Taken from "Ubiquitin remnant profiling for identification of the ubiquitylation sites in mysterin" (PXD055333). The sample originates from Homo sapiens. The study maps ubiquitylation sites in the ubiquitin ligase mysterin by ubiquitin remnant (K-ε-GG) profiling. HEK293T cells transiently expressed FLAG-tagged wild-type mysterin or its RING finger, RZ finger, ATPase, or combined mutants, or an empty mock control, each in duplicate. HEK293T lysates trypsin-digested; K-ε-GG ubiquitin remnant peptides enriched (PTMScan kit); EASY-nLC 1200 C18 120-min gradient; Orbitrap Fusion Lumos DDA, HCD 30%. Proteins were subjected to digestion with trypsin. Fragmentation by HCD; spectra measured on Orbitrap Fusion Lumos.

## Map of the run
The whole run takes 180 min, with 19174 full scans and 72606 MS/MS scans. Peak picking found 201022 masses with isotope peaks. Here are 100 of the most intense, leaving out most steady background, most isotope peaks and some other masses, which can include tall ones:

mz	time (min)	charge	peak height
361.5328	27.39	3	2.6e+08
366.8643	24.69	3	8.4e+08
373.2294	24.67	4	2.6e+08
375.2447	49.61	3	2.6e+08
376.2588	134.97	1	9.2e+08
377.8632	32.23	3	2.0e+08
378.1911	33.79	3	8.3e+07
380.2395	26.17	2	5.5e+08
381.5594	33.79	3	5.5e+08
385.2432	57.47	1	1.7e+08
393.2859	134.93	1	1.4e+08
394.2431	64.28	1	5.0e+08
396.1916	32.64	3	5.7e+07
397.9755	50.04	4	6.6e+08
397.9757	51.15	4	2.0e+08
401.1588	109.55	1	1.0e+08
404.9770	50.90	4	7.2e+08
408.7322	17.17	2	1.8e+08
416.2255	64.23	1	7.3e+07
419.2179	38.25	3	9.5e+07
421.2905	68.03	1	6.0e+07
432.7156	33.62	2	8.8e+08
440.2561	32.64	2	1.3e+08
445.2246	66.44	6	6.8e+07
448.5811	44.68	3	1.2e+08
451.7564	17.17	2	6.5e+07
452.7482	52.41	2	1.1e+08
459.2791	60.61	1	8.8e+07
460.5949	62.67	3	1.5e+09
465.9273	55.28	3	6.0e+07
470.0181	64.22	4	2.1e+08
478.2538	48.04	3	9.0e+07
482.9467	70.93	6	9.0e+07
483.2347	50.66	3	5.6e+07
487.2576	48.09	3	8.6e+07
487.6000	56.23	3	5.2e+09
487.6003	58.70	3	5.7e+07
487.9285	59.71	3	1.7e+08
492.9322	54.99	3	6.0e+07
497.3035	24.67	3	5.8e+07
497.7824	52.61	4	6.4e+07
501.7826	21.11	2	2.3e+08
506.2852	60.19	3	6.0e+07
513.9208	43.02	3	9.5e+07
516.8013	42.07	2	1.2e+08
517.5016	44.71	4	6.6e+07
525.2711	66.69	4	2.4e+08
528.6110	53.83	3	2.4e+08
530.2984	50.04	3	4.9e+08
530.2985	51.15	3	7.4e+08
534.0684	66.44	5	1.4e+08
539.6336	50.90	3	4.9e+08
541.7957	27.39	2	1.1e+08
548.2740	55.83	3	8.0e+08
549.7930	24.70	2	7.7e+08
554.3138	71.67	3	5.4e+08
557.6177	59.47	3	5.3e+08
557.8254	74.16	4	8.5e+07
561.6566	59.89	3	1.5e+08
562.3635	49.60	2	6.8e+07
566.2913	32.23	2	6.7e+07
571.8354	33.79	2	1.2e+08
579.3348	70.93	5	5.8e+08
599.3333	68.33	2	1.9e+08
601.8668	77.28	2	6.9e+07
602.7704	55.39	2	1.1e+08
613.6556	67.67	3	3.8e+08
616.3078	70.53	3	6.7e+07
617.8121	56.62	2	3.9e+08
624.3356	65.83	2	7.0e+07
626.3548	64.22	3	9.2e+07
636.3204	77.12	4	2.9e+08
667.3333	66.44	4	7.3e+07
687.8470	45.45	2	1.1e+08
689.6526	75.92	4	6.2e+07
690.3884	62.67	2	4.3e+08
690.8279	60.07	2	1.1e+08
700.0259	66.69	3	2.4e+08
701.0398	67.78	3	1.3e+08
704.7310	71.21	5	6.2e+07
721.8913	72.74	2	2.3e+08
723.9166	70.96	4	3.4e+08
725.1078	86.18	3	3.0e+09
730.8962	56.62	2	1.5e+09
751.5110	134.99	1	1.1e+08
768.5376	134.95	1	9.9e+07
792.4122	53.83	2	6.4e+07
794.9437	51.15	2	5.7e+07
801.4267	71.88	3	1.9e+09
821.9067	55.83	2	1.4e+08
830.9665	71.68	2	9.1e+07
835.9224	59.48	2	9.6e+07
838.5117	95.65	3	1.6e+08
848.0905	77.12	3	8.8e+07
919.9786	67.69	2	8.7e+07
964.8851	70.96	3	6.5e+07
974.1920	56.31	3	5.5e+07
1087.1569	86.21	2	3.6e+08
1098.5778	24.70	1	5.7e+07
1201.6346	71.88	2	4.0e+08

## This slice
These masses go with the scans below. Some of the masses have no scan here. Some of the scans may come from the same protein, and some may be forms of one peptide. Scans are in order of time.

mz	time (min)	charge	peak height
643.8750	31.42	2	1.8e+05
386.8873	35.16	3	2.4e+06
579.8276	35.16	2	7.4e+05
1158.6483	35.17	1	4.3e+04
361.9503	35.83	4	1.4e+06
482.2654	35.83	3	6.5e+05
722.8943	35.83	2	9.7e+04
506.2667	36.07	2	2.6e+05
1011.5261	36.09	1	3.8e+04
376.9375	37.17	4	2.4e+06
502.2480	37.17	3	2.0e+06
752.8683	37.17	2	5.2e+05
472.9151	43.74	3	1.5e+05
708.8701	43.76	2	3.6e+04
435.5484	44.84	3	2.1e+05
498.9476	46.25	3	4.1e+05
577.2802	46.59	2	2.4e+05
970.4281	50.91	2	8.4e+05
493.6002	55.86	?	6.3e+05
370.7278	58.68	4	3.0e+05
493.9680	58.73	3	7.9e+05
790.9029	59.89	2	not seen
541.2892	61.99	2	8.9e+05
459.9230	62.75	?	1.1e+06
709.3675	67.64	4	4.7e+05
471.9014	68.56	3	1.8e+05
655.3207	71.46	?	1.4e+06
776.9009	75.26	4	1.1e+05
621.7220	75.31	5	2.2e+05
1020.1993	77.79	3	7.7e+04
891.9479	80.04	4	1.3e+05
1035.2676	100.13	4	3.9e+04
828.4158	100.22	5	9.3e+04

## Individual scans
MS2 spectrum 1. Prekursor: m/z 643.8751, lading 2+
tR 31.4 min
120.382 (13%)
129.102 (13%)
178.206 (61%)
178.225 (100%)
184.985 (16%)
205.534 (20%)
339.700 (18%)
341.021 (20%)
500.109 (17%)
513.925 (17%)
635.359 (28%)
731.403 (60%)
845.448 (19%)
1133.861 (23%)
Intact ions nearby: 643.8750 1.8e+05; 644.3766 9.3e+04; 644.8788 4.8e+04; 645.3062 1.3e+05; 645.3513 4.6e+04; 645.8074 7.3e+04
Putative peptide: KLTVNPGTK(+114.04)SK [tentative]
Source protein: Poly [ADP-ribose] polymerase 1 (PARP1, P09874), if the peptide is right
Labelled peaks: 731.403 [y6+] | 845.448 [y7+ +N] | 129.102 [y1-H2O+] | 635.359 [precursor-NH3++]

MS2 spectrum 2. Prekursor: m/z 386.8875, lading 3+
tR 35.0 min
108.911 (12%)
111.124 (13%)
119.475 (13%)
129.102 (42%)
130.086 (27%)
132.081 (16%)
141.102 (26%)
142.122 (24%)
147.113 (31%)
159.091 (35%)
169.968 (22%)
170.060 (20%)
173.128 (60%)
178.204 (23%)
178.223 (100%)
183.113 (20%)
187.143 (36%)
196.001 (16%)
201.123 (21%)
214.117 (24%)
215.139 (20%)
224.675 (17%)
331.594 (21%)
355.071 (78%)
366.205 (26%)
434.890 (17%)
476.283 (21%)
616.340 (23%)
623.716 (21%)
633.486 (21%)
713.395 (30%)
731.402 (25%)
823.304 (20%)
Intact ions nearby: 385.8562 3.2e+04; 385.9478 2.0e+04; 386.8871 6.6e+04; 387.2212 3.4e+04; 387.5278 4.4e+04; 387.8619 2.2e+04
Putative peptide: LTVNPGTK(+114.04)SK [fairly confident]
Source protein: Poly [ADP-ribose] polymerase 1 (PARP1, P09874)
Labelled peaks: 147.113 [y1+ +K] | 476.283 [y3+ +K(+114.04)S] | 731.402 [y6+ +PGT] | 366.205 [y6++] | 215.139 [b2+ +LT] | 129.102 [y1-H2O+] | 130.086 [y1-NH3+] | 616.340 [y5-H2O+] | 713.395 [y6-H2O+] | 187.143 [a2+]

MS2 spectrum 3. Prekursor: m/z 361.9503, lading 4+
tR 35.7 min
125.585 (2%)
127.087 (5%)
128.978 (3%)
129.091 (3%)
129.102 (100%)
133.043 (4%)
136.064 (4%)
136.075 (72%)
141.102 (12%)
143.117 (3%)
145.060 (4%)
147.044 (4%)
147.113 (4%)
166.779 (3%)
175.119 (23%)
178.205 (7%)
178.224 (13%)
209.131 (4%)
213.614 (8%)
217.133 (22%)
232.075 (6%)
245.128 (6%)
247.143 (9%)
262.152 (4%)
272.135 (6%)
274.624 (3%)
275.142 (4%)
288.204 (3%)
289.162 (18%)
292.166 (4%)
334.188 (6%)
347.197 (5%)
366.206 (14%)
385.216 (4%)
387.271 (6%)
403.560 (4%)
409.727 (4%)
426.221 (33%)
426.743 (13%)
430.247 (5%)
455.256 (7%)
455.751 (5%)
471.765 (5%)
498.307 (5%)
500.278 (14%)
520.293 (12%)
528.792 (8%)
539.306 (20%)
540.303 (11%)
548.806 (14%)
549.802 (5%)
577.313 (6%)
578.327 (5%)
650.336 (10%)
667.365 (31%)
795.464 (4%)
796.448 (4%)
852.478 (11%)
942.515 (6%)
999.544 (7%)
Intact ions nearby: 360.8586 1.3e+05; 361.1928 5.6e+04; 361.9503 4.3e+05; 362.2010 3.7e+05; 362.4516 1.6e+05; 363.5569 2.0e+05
Putative peptide: YKPFK(+114.04)QLHNR [confident]
Source protein: Poly [ADP-ribose] polymerase 1 (PARP1, P09874)
Labelled peaks: 175.119 [y1+ +R] | 289.162 [y2+ +N] | 426.221 [y3+ +H] | 213.614 [y3++] | 539.306 [y4+ +L] | 667.365 [y5+ +Q] | 334.188 [y5++] | 455.256 [y6++ +K(+114.04)] | 528.792 [y7++ +F] | 577.313 [y8++ +P] | 385.216 [y8+++] | 292.166 [b2+ +YK] | 272.135 [y2-NH3+] | 650.336 [y5-NH3+] | 275.142 [b2-NH3+] | 217.133 [int(PF-CO)] | 245.128 [int(PF)] | 136.075 [immonium Y]

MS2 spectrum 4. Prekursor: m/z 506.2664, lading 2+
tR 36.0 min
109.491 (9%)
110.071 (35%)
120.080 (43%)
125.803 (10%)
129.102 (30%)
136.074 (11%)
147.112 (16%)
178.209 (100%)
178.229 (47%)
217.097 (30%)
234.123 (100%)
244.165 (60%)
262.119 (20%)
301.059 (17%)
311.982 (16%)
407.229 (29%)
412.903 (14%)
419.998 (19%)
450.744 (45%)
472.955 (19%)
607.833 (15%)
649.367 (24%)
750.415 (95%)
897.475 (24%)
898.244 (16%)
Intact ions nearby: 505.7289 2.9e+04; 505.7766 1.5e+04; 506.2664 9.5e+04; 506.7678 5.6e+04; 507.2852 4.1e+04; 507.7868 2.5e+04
Putative peptide: NFTK(+114.04)YPK [confident]
Source protein: Poly [ADP-ribose] polymerase 1 (PARP1, P09874)
Labelled peaks: 147.112 [y1+ +K] | 244.165 [y2+ +P] | 407.229 [y3+ +Y] | 649.367 [y4+ +K(+114.04)] | 750.415 [y5+ +T] | 897.475 [y6+ +F] | 262.119 [b2+ +NF] | 129.102 [y1-H2O+] | 234.123 [a2+] | 120.080 [immonium F] | 136.074 [immonium Y]

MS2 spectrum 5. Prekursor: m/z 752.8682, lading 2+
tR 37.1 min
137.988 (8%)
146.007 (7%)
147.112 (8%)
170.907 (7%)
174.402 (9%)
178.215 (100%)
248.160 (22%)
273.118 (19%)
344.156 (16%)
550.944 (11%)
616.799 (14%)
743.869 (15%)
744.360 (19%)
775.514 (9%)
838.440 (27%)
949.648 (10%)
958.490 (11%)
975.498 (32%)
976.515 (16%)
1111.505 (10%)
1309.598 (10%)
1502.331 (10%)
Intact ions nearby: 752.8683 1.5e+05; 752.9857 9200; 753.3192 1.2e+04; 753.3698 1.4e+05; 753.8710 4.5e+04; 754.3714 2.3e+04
Putative peptide: TGNAWHSK(+114.04)NFTK [confident]
Source protein: Poly [ADP-ribose] polymerase 1 (PARP1, P09874)
Labelled peaks: 147.112 [y1+ +K] | 248.160 [y2+ +T] | 838.440 [y6+] | 975.498 [y7+ +H] | 273.118 [b3+ +TGN] | 344.156 [b4+ +A] | 743.869 [precursor-H2O++] | 744.360 [precursor-NH3++]

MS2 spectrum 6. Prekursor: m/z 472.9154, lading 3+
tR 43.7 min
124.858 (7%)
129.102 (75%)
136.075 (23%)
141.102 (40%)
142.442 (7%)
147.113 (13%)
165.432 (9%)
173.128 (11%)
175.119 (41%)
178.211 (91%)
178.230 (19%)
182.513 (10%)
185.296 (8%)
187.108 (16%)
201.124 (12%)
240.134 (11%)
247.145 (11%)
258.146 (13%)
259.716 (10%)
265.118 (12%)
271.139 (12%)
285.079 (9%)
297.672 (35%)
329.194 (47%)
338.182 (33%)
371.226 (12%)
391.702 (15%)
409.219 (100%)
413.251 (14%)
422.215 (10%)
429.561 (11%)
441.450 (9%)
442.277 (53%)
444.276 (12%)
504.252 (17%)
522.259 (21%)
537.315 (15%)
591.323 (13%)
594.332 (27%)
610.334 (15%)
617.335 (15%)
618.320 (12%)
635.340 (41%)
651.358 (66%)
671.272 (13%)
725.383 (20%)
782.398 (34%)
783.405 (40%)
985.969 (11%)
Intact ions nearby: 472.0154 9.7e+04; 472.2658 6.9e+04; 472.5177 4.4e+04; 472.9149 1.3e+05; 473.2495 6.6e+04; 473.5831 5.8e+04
Putative peptide: KEYTLMK(+114.04)AYR [confident]
Source protein: Claudin domain-containing protein 1 (CLDND1, Q9NY35)
Labelled peaks: 175.119 [y1+ +R] | 338.182 [y2+ +Y] | 409.219 [y3+ +A] | 651.358 [y4+ +K(+114.04)] | 782.398 [y5+ +M] | 391.702 [y5++] | 258.146 [b2+ +KE] | 522.259 [b4+ +YT] | 635.340 [b5+ +L] | 240.134 [b2-H2O+] | 617.335 [b5-H2O+] | 618.320 [b5-NH3+] | 136.075 [immonium Y]

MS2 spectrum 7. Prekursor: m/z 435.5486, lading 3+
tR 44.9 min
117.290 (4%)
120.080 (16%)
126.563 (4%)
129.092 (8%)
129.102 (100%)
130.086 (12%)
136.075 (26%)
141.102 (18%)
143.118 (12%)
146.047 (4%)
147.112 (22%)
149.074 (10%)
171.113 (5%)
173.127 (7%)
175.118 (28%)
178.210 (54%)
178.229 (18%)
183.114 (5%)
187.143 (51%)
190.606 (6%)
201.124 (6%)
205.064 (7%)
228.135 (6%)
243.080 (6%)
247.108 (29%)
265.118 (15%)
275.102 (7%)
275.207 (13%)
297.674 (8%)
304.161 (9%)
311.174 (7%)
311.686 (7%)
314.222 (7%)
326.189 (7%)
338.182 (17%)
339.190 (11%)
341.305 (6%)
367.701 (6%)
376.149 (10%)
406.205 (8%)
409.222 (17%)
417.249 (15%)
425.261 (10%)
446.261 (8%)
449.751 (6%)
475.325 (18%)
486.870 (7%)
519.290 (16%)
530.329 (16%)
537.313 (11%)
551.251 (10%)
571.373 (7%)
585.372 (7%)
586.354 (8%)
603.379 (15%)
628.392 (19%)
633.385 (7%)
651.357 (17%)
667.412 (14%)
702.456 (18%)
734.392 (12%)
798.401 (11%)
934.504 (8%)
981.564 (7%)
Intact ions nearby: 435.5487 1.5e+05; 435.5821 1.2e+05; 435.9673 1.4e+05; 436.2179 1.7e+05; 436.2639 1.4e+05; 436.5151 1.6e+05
Against scan 6, the neutral mass is about 112.10 Da lighter. The peaks in common include scan 6's y1+, y2+, y3+ and y4+.
Putative peptide: EYTLM(+15.99)K(+114.04)AYR [confident]
Source protein: Claudin domain-containing protein 1 (CLDND1, Q9NY35)
Labelled peaks: 175.118 [y1+ +R] | 338.182 [y2+ +Y] | 409.222 [y3+ +A] | 651.357 [y4+ +K(+114.04)] | 326.189 [y4++] | 798.401 [y5+ +M(+15.99)] | 734.392 [y5-CH4SO+] | 275.102 [b2-H2O+] | 376.149 [b3-H2O+] | 265.118 [a2+] | 136.075 [immonium Y]

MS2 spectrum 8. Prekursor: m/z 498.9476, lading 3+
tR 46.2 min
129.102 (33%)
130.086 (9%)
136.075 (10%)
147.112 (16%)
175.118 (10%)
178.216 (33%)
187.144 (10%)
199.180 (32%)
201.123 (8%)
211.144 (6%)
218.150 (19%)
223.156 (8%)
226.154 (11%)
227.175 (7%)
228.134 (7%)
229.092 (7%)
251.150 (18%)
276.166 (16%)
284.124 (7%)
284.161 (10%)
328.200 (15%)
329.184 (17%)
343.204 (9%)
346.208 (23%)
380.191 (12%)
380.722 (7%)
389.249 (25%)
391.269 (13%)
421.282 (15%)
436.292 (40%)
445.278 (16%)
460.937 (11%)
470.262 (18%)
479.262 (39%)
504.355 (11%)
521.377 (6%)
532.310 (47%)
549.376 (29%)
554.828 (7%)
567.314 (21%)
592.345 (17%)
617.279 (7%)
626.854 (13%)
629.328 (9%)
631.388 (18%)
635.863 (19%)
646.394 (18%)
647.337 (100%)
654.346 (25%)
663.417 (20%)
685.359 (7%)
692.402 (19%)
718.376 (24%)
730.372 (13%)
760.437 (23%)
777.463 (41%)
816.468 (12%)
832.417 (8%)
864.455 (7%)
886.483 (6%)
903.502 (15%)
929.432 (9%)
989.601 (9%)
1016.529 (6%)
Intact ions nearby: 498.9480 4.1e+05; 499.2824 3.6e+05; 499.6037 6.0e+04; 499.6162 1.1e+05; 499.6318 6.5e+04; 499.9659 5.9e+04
Putative peptide: KPPLLNNADSVQAK [confident]
Source protein: Poly [ADP-ribose] polymerase 1 (PARP1, P09874)
Labelled peaks: 147.112 [y1+ +K] | 218.150 [y2+ +A] | 346.208 [y3+ +Q] | 445.278 [y4+ +V] | 532.310 [y5+ +S] | 647.337 [y6+ +D] | 718.376 [y7+ +A] | 832.417 [y8+ +N] | 226.154 [b2+ +KP] | 436.292 [b4+ +PL] | 549.376 [b5+ +L] | 663.417 [b6+ +N] | 777.463 [b7+ +N] | 129.102 [y1-H2O+] | 130.086 [y1-NH3+] | 201.123 [y2-NH3+] | 328.200 [y3-H2O+] | 329.184 [y3-NH3+] | 629.328 [y6-H2O+] | 929.432 [y9-NH3+] | 646.394 [b6-NH3+] | 760.437 [b7-NH3+] | 380.722 [b7-NH3++] | 199.180 [int(LL-CO)] | 211.144 [int(PL)] | 227.175 [int(LL)] | 228.134 [int(LN)] | 229.092 [int(NN)] | 421.282 [int(PPLL)]

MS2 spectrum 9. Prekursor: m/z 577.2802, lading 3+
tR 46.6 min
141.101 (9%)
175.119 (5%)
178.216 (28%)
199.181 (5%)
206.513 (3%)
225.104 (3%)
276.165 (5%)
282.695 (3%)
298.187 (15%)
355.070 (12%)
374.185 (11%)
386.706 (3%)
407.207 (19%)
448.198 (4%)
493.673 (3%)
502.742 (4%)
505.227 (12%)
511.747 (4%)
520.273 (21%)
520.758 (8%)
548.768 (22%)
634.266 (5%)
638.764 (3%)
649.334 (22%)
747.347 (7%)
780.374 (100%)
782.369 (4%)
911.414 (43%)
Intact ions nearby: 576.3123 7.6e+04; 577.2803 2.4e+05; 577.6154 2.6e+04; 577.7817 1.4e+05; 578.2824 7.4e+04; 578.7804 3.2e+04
Putative peptide: unassigned

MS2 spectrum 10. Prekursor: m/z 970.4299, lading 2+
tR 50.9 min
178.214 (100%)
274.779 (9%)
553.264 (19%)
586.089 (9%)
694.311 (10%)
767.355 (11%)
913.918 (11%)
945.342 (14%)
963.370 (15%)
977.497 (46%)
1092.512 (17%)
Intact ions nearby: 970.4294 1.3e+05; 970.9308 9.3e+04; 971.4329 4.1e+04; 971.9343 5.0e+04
Putative peptide: GGSDDSSK(+114.04)DPIDVNYEK [fairly confident]
Source protein: Poly [ADP-ribose] polymerase 1 (PARP1, P09874)
Labelled peaks: 553.264 [y4+] | 767.355 [y6+ +DV] | 977.497 [y8+ +PI] | 1092.512 [y9+ +D] | 963.370 [b9+] | 694.311 [b13++] | 945.342 [b9-H2O+]

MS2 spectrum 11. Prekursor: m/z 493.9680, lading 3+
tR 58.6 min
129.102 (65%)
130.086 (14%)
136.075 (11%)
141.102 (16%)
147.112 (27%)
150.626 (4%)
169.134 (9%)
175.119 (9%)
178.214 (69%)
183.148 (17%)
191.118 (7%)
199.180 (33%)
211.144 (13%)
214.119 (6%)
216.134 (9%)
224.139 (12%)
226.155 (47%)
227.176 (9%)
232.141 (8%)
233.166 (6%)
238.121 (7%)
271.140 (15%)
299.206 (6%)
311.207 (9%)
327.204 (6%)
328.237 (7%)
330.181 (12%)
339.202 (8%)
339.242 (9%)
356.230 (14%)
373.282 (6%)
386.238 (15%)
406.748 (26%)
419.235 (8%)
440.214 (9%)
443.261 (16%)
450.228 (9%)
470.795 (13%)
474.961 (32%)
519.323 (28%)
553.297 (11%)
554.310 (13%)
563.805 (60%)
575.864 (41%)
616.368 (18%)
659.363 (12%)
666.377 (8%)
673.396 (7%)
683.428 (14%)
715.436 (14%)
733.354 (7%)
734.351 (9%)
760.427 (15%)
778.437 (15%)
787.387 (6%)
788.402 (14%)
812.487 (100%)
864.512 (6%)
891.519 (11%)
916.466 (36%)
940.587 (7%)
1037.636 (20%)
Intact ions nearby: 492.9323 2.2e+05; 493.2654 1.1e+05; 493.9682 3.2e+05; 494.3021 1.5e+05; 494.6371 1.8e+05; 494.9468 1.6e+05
Putative peptide: SK(+114.04)LPKPVQDLIK [confident]
Source protein: Poly [ADP-ribose] polymerase 1 (PARP1, P09874)
Labelled peaks: 147.112 [y1+ +K] | 373.282 [y3+ +LI] | 616.368 [y5+ +QD] | 715.436 [y6+ +V] | 812.487 [y7+ +P] | 406.748 [y7++] | 940.587 [y8+ +K] | 470.795 [y8++] | 1037.636 [y9+ +P] | 519.323 [y9++] | 575.864 [y10++ +L] | 330.181 [b2+ +SK(+114.04)] | 443.261 [b3+ +L] | 554.310 [b9++] | 129.102 [y1-H2O+] | 130.086 [y1-NH3+] | 339.242 [int(LPK)] | 440.214 [int(PVQD)] | 553.297 [int(PVQDL)]

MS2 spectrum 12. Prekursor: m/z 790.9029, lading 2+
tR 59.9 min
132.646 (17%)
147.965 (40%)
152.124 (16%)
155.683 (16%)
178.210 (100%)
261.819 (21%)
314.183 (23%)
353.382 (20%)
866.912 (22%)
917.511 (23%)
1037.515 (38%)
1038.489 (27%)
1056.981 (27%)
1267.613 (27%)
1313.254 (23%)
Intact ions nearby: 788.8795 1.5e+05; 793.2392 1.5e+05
Putative peptide: K(+114.04)AMVEYEIDLQK [tentative]
Source protein: Poly [ADP-ribose] polymerase 1 (PARP1, P09874), if the peptide is right
Labelled peaks: 1037.515 [y8+] | 1267.613 [y10+ +MV] | 314.183 [b2+ +K(+114.04)A]

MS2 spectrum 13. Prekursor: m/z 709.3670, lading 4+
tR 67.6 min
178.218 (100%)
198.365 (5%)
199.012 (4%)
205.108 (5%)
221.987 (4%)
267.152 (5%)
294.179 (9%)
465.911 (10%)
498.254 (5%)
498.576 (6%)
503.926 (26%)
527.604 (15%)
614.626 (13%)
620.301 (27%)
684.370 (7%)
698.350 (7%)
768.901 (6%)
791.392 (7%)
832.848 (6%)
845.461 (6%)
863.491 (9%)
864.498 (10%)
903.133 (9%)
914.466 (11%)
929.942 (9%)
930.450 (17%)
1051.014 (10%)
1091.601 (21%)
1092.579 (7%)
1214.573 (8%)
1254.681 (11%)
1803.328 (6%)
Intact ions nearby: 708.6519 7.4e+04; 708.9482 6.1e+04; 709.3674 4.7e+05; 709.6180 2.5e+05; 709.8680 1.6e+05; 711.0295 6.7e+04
Putative peptide: K(+114.04)YVKNTHATTHNAYDLEVIDIFK [tentative]; KYVK(+114.04)NTHATTHNAYDLEVIDIFK [tentative]
Source protein: Poly [ADP-ribose] polymerase 1 (PARP1, P09874)
Labelled peaks for the first candidate: 294.179 [y2+ +FK] | 863.491 [y7+] | 1091.601 [y9+ +DL] | 1254.681 [y10+ +Y] | 465.911 [b11+++] | 503.926 [b12+++ +N] | 527.604 [b13+++ +A] | 929.942 [b15++ +YD] | 620.301 [b15+++] | 1051.014 [b17++ +LE] | 864.498 [y7+ isotope] | 930.450 [b15++ isotope]

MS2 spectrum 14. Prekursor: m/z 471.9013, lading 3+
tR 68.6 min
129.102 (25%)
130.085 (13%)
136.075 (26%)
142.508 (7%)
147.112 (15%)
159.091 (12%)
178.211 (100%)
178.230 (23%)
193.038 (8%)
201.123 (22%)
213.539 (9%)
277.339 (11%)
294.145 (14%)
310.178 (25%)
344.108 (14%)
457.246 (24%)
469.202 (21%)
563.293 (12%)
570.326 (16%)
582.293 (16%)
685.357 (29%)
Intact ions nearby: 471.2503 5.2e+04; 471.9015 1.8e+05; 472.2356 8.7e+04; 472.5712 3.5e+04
Putative peptide: EK(+114.04)DLEDLFYK [confident]
Source protein: Serine/arginine-rich splicing factor 9 (SRSF9, Q13242)
Labelled peaks: 147.112 [y1+ +K] | 310.178 [y2+ +Y] | 457.246 [y3+ +F] | 570.326 [y4+ +L] | 685.357 [y5+ +D] | 129.102 [y1-H2O+] | 130.085 [y1-NH3+] | 469.202 [b3-H2O+] | 582.293 [b4-H2O+] | 136.075 [immonium Y]

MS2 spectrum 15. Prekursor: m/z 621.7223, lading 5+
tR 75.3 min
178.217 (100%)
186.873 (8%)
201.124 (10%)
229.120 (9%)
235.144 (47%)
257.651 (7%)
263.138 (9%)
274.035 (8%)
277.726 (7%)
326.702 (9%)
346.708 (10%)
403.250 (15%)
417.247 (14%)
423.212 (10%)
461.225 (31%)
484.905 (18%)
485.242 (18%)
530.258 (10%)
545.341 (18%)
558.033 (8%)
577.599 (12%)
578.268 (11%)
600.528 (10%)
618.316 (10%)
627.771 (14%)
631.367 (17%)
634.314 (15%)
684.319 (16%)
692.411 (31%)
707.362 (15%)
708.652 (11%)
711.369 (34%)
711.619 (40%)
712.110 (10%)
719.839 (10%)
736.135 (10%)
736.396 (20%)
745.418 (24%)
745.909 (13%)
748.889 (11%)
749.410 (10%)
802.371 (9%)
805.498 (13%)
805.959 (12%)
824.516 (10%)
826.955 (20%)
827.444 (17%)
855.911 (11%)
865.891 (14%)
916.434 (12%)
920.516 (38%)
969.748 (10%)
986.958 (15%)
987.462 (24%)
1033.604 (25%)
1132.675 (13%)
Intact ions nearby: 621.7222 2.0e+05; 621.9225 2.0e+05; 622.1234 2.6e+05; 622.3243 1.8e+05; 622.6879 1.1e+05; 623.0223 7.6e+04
Putative peptide: YVK(+114.04)NTHATTHNAYDLEVIDIFKIER [confident]
Source protein: Poly [ADP-ribose] polymerase 1 (PARP1, P09874)
Labelled peaks: 417.247 [y3+ +IER] | 545.341 [y4+ +K] | 692.411 [y5+ +F] | 346.708 [y5++] | 805.498 [y6+ +I] | 403.250 [y6++] | 920.516 [y7+ +D] | 1033.604 [y8+ +I] | 1132.675 [y9+ +V] | 631.367 [y10++ +E] | 745.418 [y12++ +DL] | 826.955 [y13++ +Y] | 263.138 [b2+ +YV] | 634.314 [b10++] | 423.212 [b10+++] | 461.225 [b11+++ +N] | 484.905 [b12+++ +A] | 865.891 [b14++ +YD] | 577.599 [b14+++] | 986.958 [b16++ +LE] | 235.144 [a2+] | 618.316 [precursor-NH3^5] | 201.124 [int(DL-CO)] | 229.120 [int(DL)] | 485.242 [b12+++ isotope] | 987.462 [b16++ isotope]

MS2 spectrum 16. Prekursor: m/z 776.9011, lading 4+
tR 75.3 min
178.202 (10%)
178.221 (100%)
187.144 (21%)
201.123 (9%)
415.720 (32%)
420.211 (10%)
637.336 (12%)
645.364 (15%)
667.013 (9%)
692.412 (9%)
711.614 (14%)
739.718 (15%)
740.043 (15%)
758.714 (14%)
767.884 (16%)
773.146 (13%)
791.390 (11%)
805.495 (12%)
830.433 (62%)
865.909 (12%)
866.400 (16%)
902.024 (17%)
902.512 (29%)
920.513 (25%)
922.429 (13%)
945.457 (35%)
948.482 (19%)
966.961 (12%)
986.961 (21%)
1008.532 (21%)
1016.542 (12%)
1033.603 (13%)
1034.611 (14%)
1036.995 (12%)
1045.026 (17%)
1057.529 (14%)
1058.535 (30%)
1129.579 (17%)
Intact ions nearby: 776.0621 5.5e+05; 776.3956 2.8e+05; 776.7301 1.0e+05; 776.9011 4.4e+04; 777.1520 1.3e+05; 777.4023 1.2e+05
The same neutral mass as scan 15, at another charge and at about the same time. The peaks in common include scan 15's b14++, b16++, y5+, y6+, y7+ and y8+.
Putative peptide: YVK(+114.04)NTHATTHNAYDLEVIDIFKIER [fairly confident]
Source protein: Poly [ADP-ribose] polymerase 1 (PARP1, P09874)
Labelled peaks: 692.412 [y5+] | 805.495 [y6+ +I] | 920.513 [y7+ +D] | 1033.603 [y8+ +I] | 865.909 [b14++] | 922.429 [b15++ +L] | 986.961 [b16++ +E] | 902.512 [y7-H2O+] | 420.211 [b6-H2O++] | 1034.611 [y8+ isotope]

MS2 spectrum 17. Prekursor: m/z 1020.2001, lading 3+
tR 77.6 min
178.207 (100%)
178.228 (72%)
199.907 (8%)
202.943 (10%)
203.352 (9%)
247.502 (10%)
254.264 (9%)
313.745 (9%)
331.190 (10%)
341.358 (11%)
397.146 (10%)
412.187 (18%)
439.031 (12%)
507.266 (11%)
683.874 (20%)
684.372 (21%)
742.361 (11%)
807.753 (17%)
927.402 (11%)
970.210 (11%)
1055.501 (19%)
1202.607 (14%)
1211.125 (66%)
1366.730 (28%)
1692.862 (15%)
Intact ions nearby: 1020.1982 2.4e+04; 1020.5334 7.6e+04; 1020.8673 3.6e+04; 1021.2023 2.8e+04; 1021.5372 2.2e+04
Putative peptide: FYTLIPHDFGMKK(+114.04)PPLLNNADSVQAK [doubtful]; FYTLIPHDFGMK(+114.04)KPPLLNNADSVQAK [doubtful]
Source protein: Poly [ADP-ribose] polymerase 1 (PARP1, P09874), if the peptide is right
Labelled peaks for the first candidate: 1366.730 [y13+] | 683.874 [y13++] | 1211.125 [y21++] | 412.187 [b3+ +FYT] | 1692.862 [b13+] | 1202.607 [y21-NH3++] | 507.266 [b4-H2O+] | 684.372 [y13++ isotope]

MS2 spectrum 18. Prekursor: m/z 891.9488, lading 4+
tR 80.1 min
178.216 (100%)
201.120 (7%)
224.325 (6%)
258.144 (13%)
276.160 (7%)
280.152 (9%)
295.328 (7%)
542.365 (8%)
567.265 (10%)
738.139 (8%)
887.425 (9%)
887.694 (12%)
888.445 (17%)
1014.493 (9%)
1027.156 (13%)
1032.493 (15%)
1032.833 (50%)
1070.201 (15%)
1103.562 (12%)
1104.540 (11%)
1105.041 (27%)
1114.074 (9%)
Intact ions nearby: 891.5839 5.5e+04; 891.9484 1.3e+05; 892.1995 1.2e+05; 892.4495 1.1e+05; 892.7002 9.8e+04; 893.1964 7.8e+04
Putative peptide: VGTVIGSNKLEQMPSKEDAIEHFMK(+114.04)LYEEK [doubtful]; VGTVIGSNKLEQMPSK(+114.04)EDAIEHFMKLYEEK [doubtful]
Source protein: Poly [ADP-ribose] polymerase 1 (PARP1, P09874), if the peptide is right
Labelled peaks for the first candidate: 276.160 [y2+ +EK] | 1104.540 [y17++] | 1032.493 [y25+++] | 1070.201 [y26+++ +I] | 258.144 [b3+ +VGT] | 1114.074 [b21++] | 1105.041 [b21-H2O++] | 887.694 [precursor-NH3++++] | 1032.833 [y25+++ isotope]

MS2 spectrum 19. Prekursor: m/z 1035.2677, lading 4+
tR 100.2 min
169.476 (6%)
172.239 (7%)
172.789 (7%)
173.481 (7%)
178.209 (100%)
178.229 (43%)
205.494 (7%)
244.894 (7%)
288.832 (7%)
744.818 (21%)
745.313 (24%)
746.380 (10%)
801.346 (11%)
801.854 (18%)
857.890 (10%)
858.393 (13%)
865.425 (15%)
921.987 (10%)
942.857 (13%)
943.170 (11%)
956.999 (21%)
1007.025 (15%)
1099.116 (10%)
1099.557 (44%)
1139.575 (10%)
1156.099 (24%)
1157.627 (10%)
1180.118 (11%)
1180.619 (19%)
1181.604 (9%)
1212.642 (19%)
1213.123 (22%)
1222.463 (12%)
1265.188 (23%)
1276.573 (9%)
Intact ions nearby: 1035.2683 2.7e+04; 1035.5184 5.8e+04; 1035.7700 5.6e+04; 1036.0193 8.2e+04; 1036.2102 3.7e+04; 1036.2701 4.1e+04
Putative peptide: SANYC(+57.02)HTSQGDPIGLILLGEVALGNMYELKHASHISK(+114.04) [tentative]; SANYC(+57.02)HTSQGDPIGLILLGEVALGNMYELK(+114.04)HASHISK [doubtful]
Source protein: Poly [ADP-ribose] polymerase 1 (PARP1, P09874), if the peptide is right
Labelled peaks for the first candidate: 956.999 [y16++] | 1099.557 [y19++ +GEV] | 1156.099 [y20++ +L] | 1212.642 [y21++ +L] | 1181.604 [y32+++] | 744.818 [b14++] | 801.346 [b15++ +L] | 857.890 [b16++ +I] | 745.313 [b14++ isotope] | 801.854 [b15++ isotope] | 858.393 [b16++ isotope]

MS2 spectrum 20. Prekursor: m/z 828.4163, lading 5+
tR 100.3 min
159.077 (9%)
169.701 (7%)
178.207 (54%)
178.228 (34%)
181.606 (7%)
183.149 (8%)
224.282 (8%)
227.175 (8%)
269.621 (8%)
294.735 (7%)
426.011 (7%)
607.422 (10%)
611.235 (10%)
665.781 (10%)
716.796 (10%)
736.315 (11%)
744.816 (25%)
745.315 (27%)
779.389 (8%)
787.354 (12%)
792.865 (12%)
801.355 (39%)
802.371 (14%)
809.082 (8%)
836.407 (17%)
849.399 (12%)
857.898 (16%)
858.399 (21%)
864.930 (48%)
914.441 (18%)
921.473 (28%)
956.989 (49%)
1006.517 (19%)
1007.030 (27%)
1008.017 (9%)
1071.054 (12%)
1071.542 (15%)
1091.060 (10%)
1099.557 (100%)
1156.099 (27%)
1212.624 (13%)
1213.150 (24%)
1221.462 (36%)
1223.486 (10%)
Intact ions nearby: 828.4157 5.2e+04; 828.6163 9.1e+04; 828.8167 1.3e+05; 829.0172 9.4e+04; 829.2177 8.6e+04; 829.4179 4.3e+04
Putative peptide: SANYC(+57.02)HTSQGDPIGLILLGEVALGNMYELKHASHISK(+114.04) [leaning]; SANYC(+57.02)HTSQGDPIGLILLGEVALGNMYELK(+114.04)HASHISK [doubtful]
Source protein: Poly [ADP-ribose] polymerase 1 (PARP1, P09874)
Labelled peaks for the first candidate: 864.930 [y14++] | 921.473 [y15++ +L] | 956.989 [y16++ +A] | 1006.517 [y17++ +V] | 1071.054 [y18++ +E] | 1099.557 [y19++ +G] | 1156.099 [y20++ +L] | 159.077 [b2+ +SA] | 1221.462 [b11+] | 611.235 [b11++] | 744.816 [b14++ +PIG] | 801.355 [b15++ +L] | 857.898 [b16++ +I] | 914.441 [b17++ +L] | 227.175 [int(LI)] | 607.422 [int(PIGLIL)] | 745.315 [b14++ isotope] | 858.399 [b16++ isotope]

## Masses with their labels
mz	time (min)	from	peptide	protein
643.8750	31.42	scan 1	KLTVNPGTK(+114.04)SK (uncertain)	PARP1, if the peptide is right
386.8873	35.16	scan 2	LTVNPGTK(+114.04)SK	PARP1
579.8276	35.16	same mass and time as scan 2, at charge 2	LTVNPGTK(+114.04)SK	PARP1
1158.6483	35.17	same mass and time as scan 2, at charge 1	LTVNPGTK(+114.04)SK	PARP1
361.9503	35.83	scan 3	YKPFK(+114.04)QLHNR	PARP1
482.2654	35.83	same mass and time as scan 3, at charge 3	YKPFK(+114.04)QLHNR	PARP1
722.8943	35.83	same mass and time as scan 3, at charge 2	YKPFK(+114.04)QLHNR	PARP1
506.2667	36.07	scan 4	NFTK(+114.04)YPK	PARP1
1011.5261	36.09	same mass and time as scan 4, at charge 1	NFTK(+114.04)YPK	PARP1
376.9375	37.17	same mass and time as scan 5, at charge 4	TGNAWHSK(+114.04)NFTK	PARP1
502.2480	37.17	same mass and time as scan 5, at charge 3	TGNAWHSK(+114.04)NFTK	PARP1
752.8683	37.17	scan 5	TGNAWHSK(+114.04)NFTK	PARP1
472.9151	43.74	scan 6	KEYTLMK(+114.04)AYR	CLDND1
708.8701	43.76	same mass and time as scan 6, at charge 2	KEYTLMK(+114.04)AYR	CLDND1
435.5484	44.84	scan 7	EYTLM(+15.99)K(+114.04)AYR	CLDND1
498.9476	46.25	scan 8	KPPLLNNADSVQAK	PARP1
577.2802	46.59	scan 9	unknown	-
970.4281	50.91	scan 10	GGSDDSSK(+114.04)DPIDVNYEK	PARP1
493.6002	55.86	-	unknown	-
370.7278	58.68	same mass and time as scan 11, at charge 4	SK(+114.04)LPKPVQDLIK	PARP1
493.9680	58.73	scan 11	SK(+114.04)LPKPVQDLIK	PARP1
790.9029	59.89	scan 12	K(+114.04)AMVEYEIDLQK (uncertain)	PARP1, if the peptide is right
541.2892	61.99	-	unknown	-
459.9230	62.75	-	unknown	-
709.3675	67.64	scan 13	K(+114.04)YVKNTHATTHNAYDLEVIDIFK (site uncertain)	PARP1
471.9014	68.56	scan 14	EK(+114.04)DLEDLFYK	SRSF9
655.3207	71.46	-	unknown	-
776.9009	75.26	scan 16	YVK(+114.04)NTHATTHNAYDLEVIDIFKIER	PARP1
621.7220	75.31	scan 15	YVK(+114.04)NTHATTHNAYDLEVIDIFKIER	PARP1
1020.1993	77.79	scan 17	FYTLIPHDFGMKK(+114.04)PPLLNNADSVQAK (only a guess)	PARP1, if the peptide is right
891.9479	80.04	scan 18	VGTVIGSNKLEQMPSKEDAIEHFMK(+114.04)LYEEK (only a guess)	PARP1, if the peptide is right
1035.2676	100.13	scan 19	SANYC(+57.02)HTSQGDPIGLILLGEVALGNMYELKHASHISK(+114.04) (only a guess)	PARP1, if the peptide is right
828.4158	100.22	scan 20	SANYC(+57.02)HTSQGDPIGLILLGEVALGNMYELKHASHISK(+114.04) (site uncertain)	PARP1

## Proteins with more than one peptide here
- Scans 2, 3, 4, 5, 8, 10, 11, 13, 15, 16 and 20: 10 peptides of Poly [ADP-ribose] polymerase 1 (PARP1, P09874). These scans cover residues 622-636, 655-674, 748-761, 780-796, 816-841, 848-857 and 904-940 of its 1014 residues. Scans 1, 12, 17, 18 and 19 may belong here too.
- Scans 6 and 7: 2 peptides of Claudin domain-containing protein 1 (CLDND1, Q9NY35). These scans cover residues 242-251 of its 253 residues.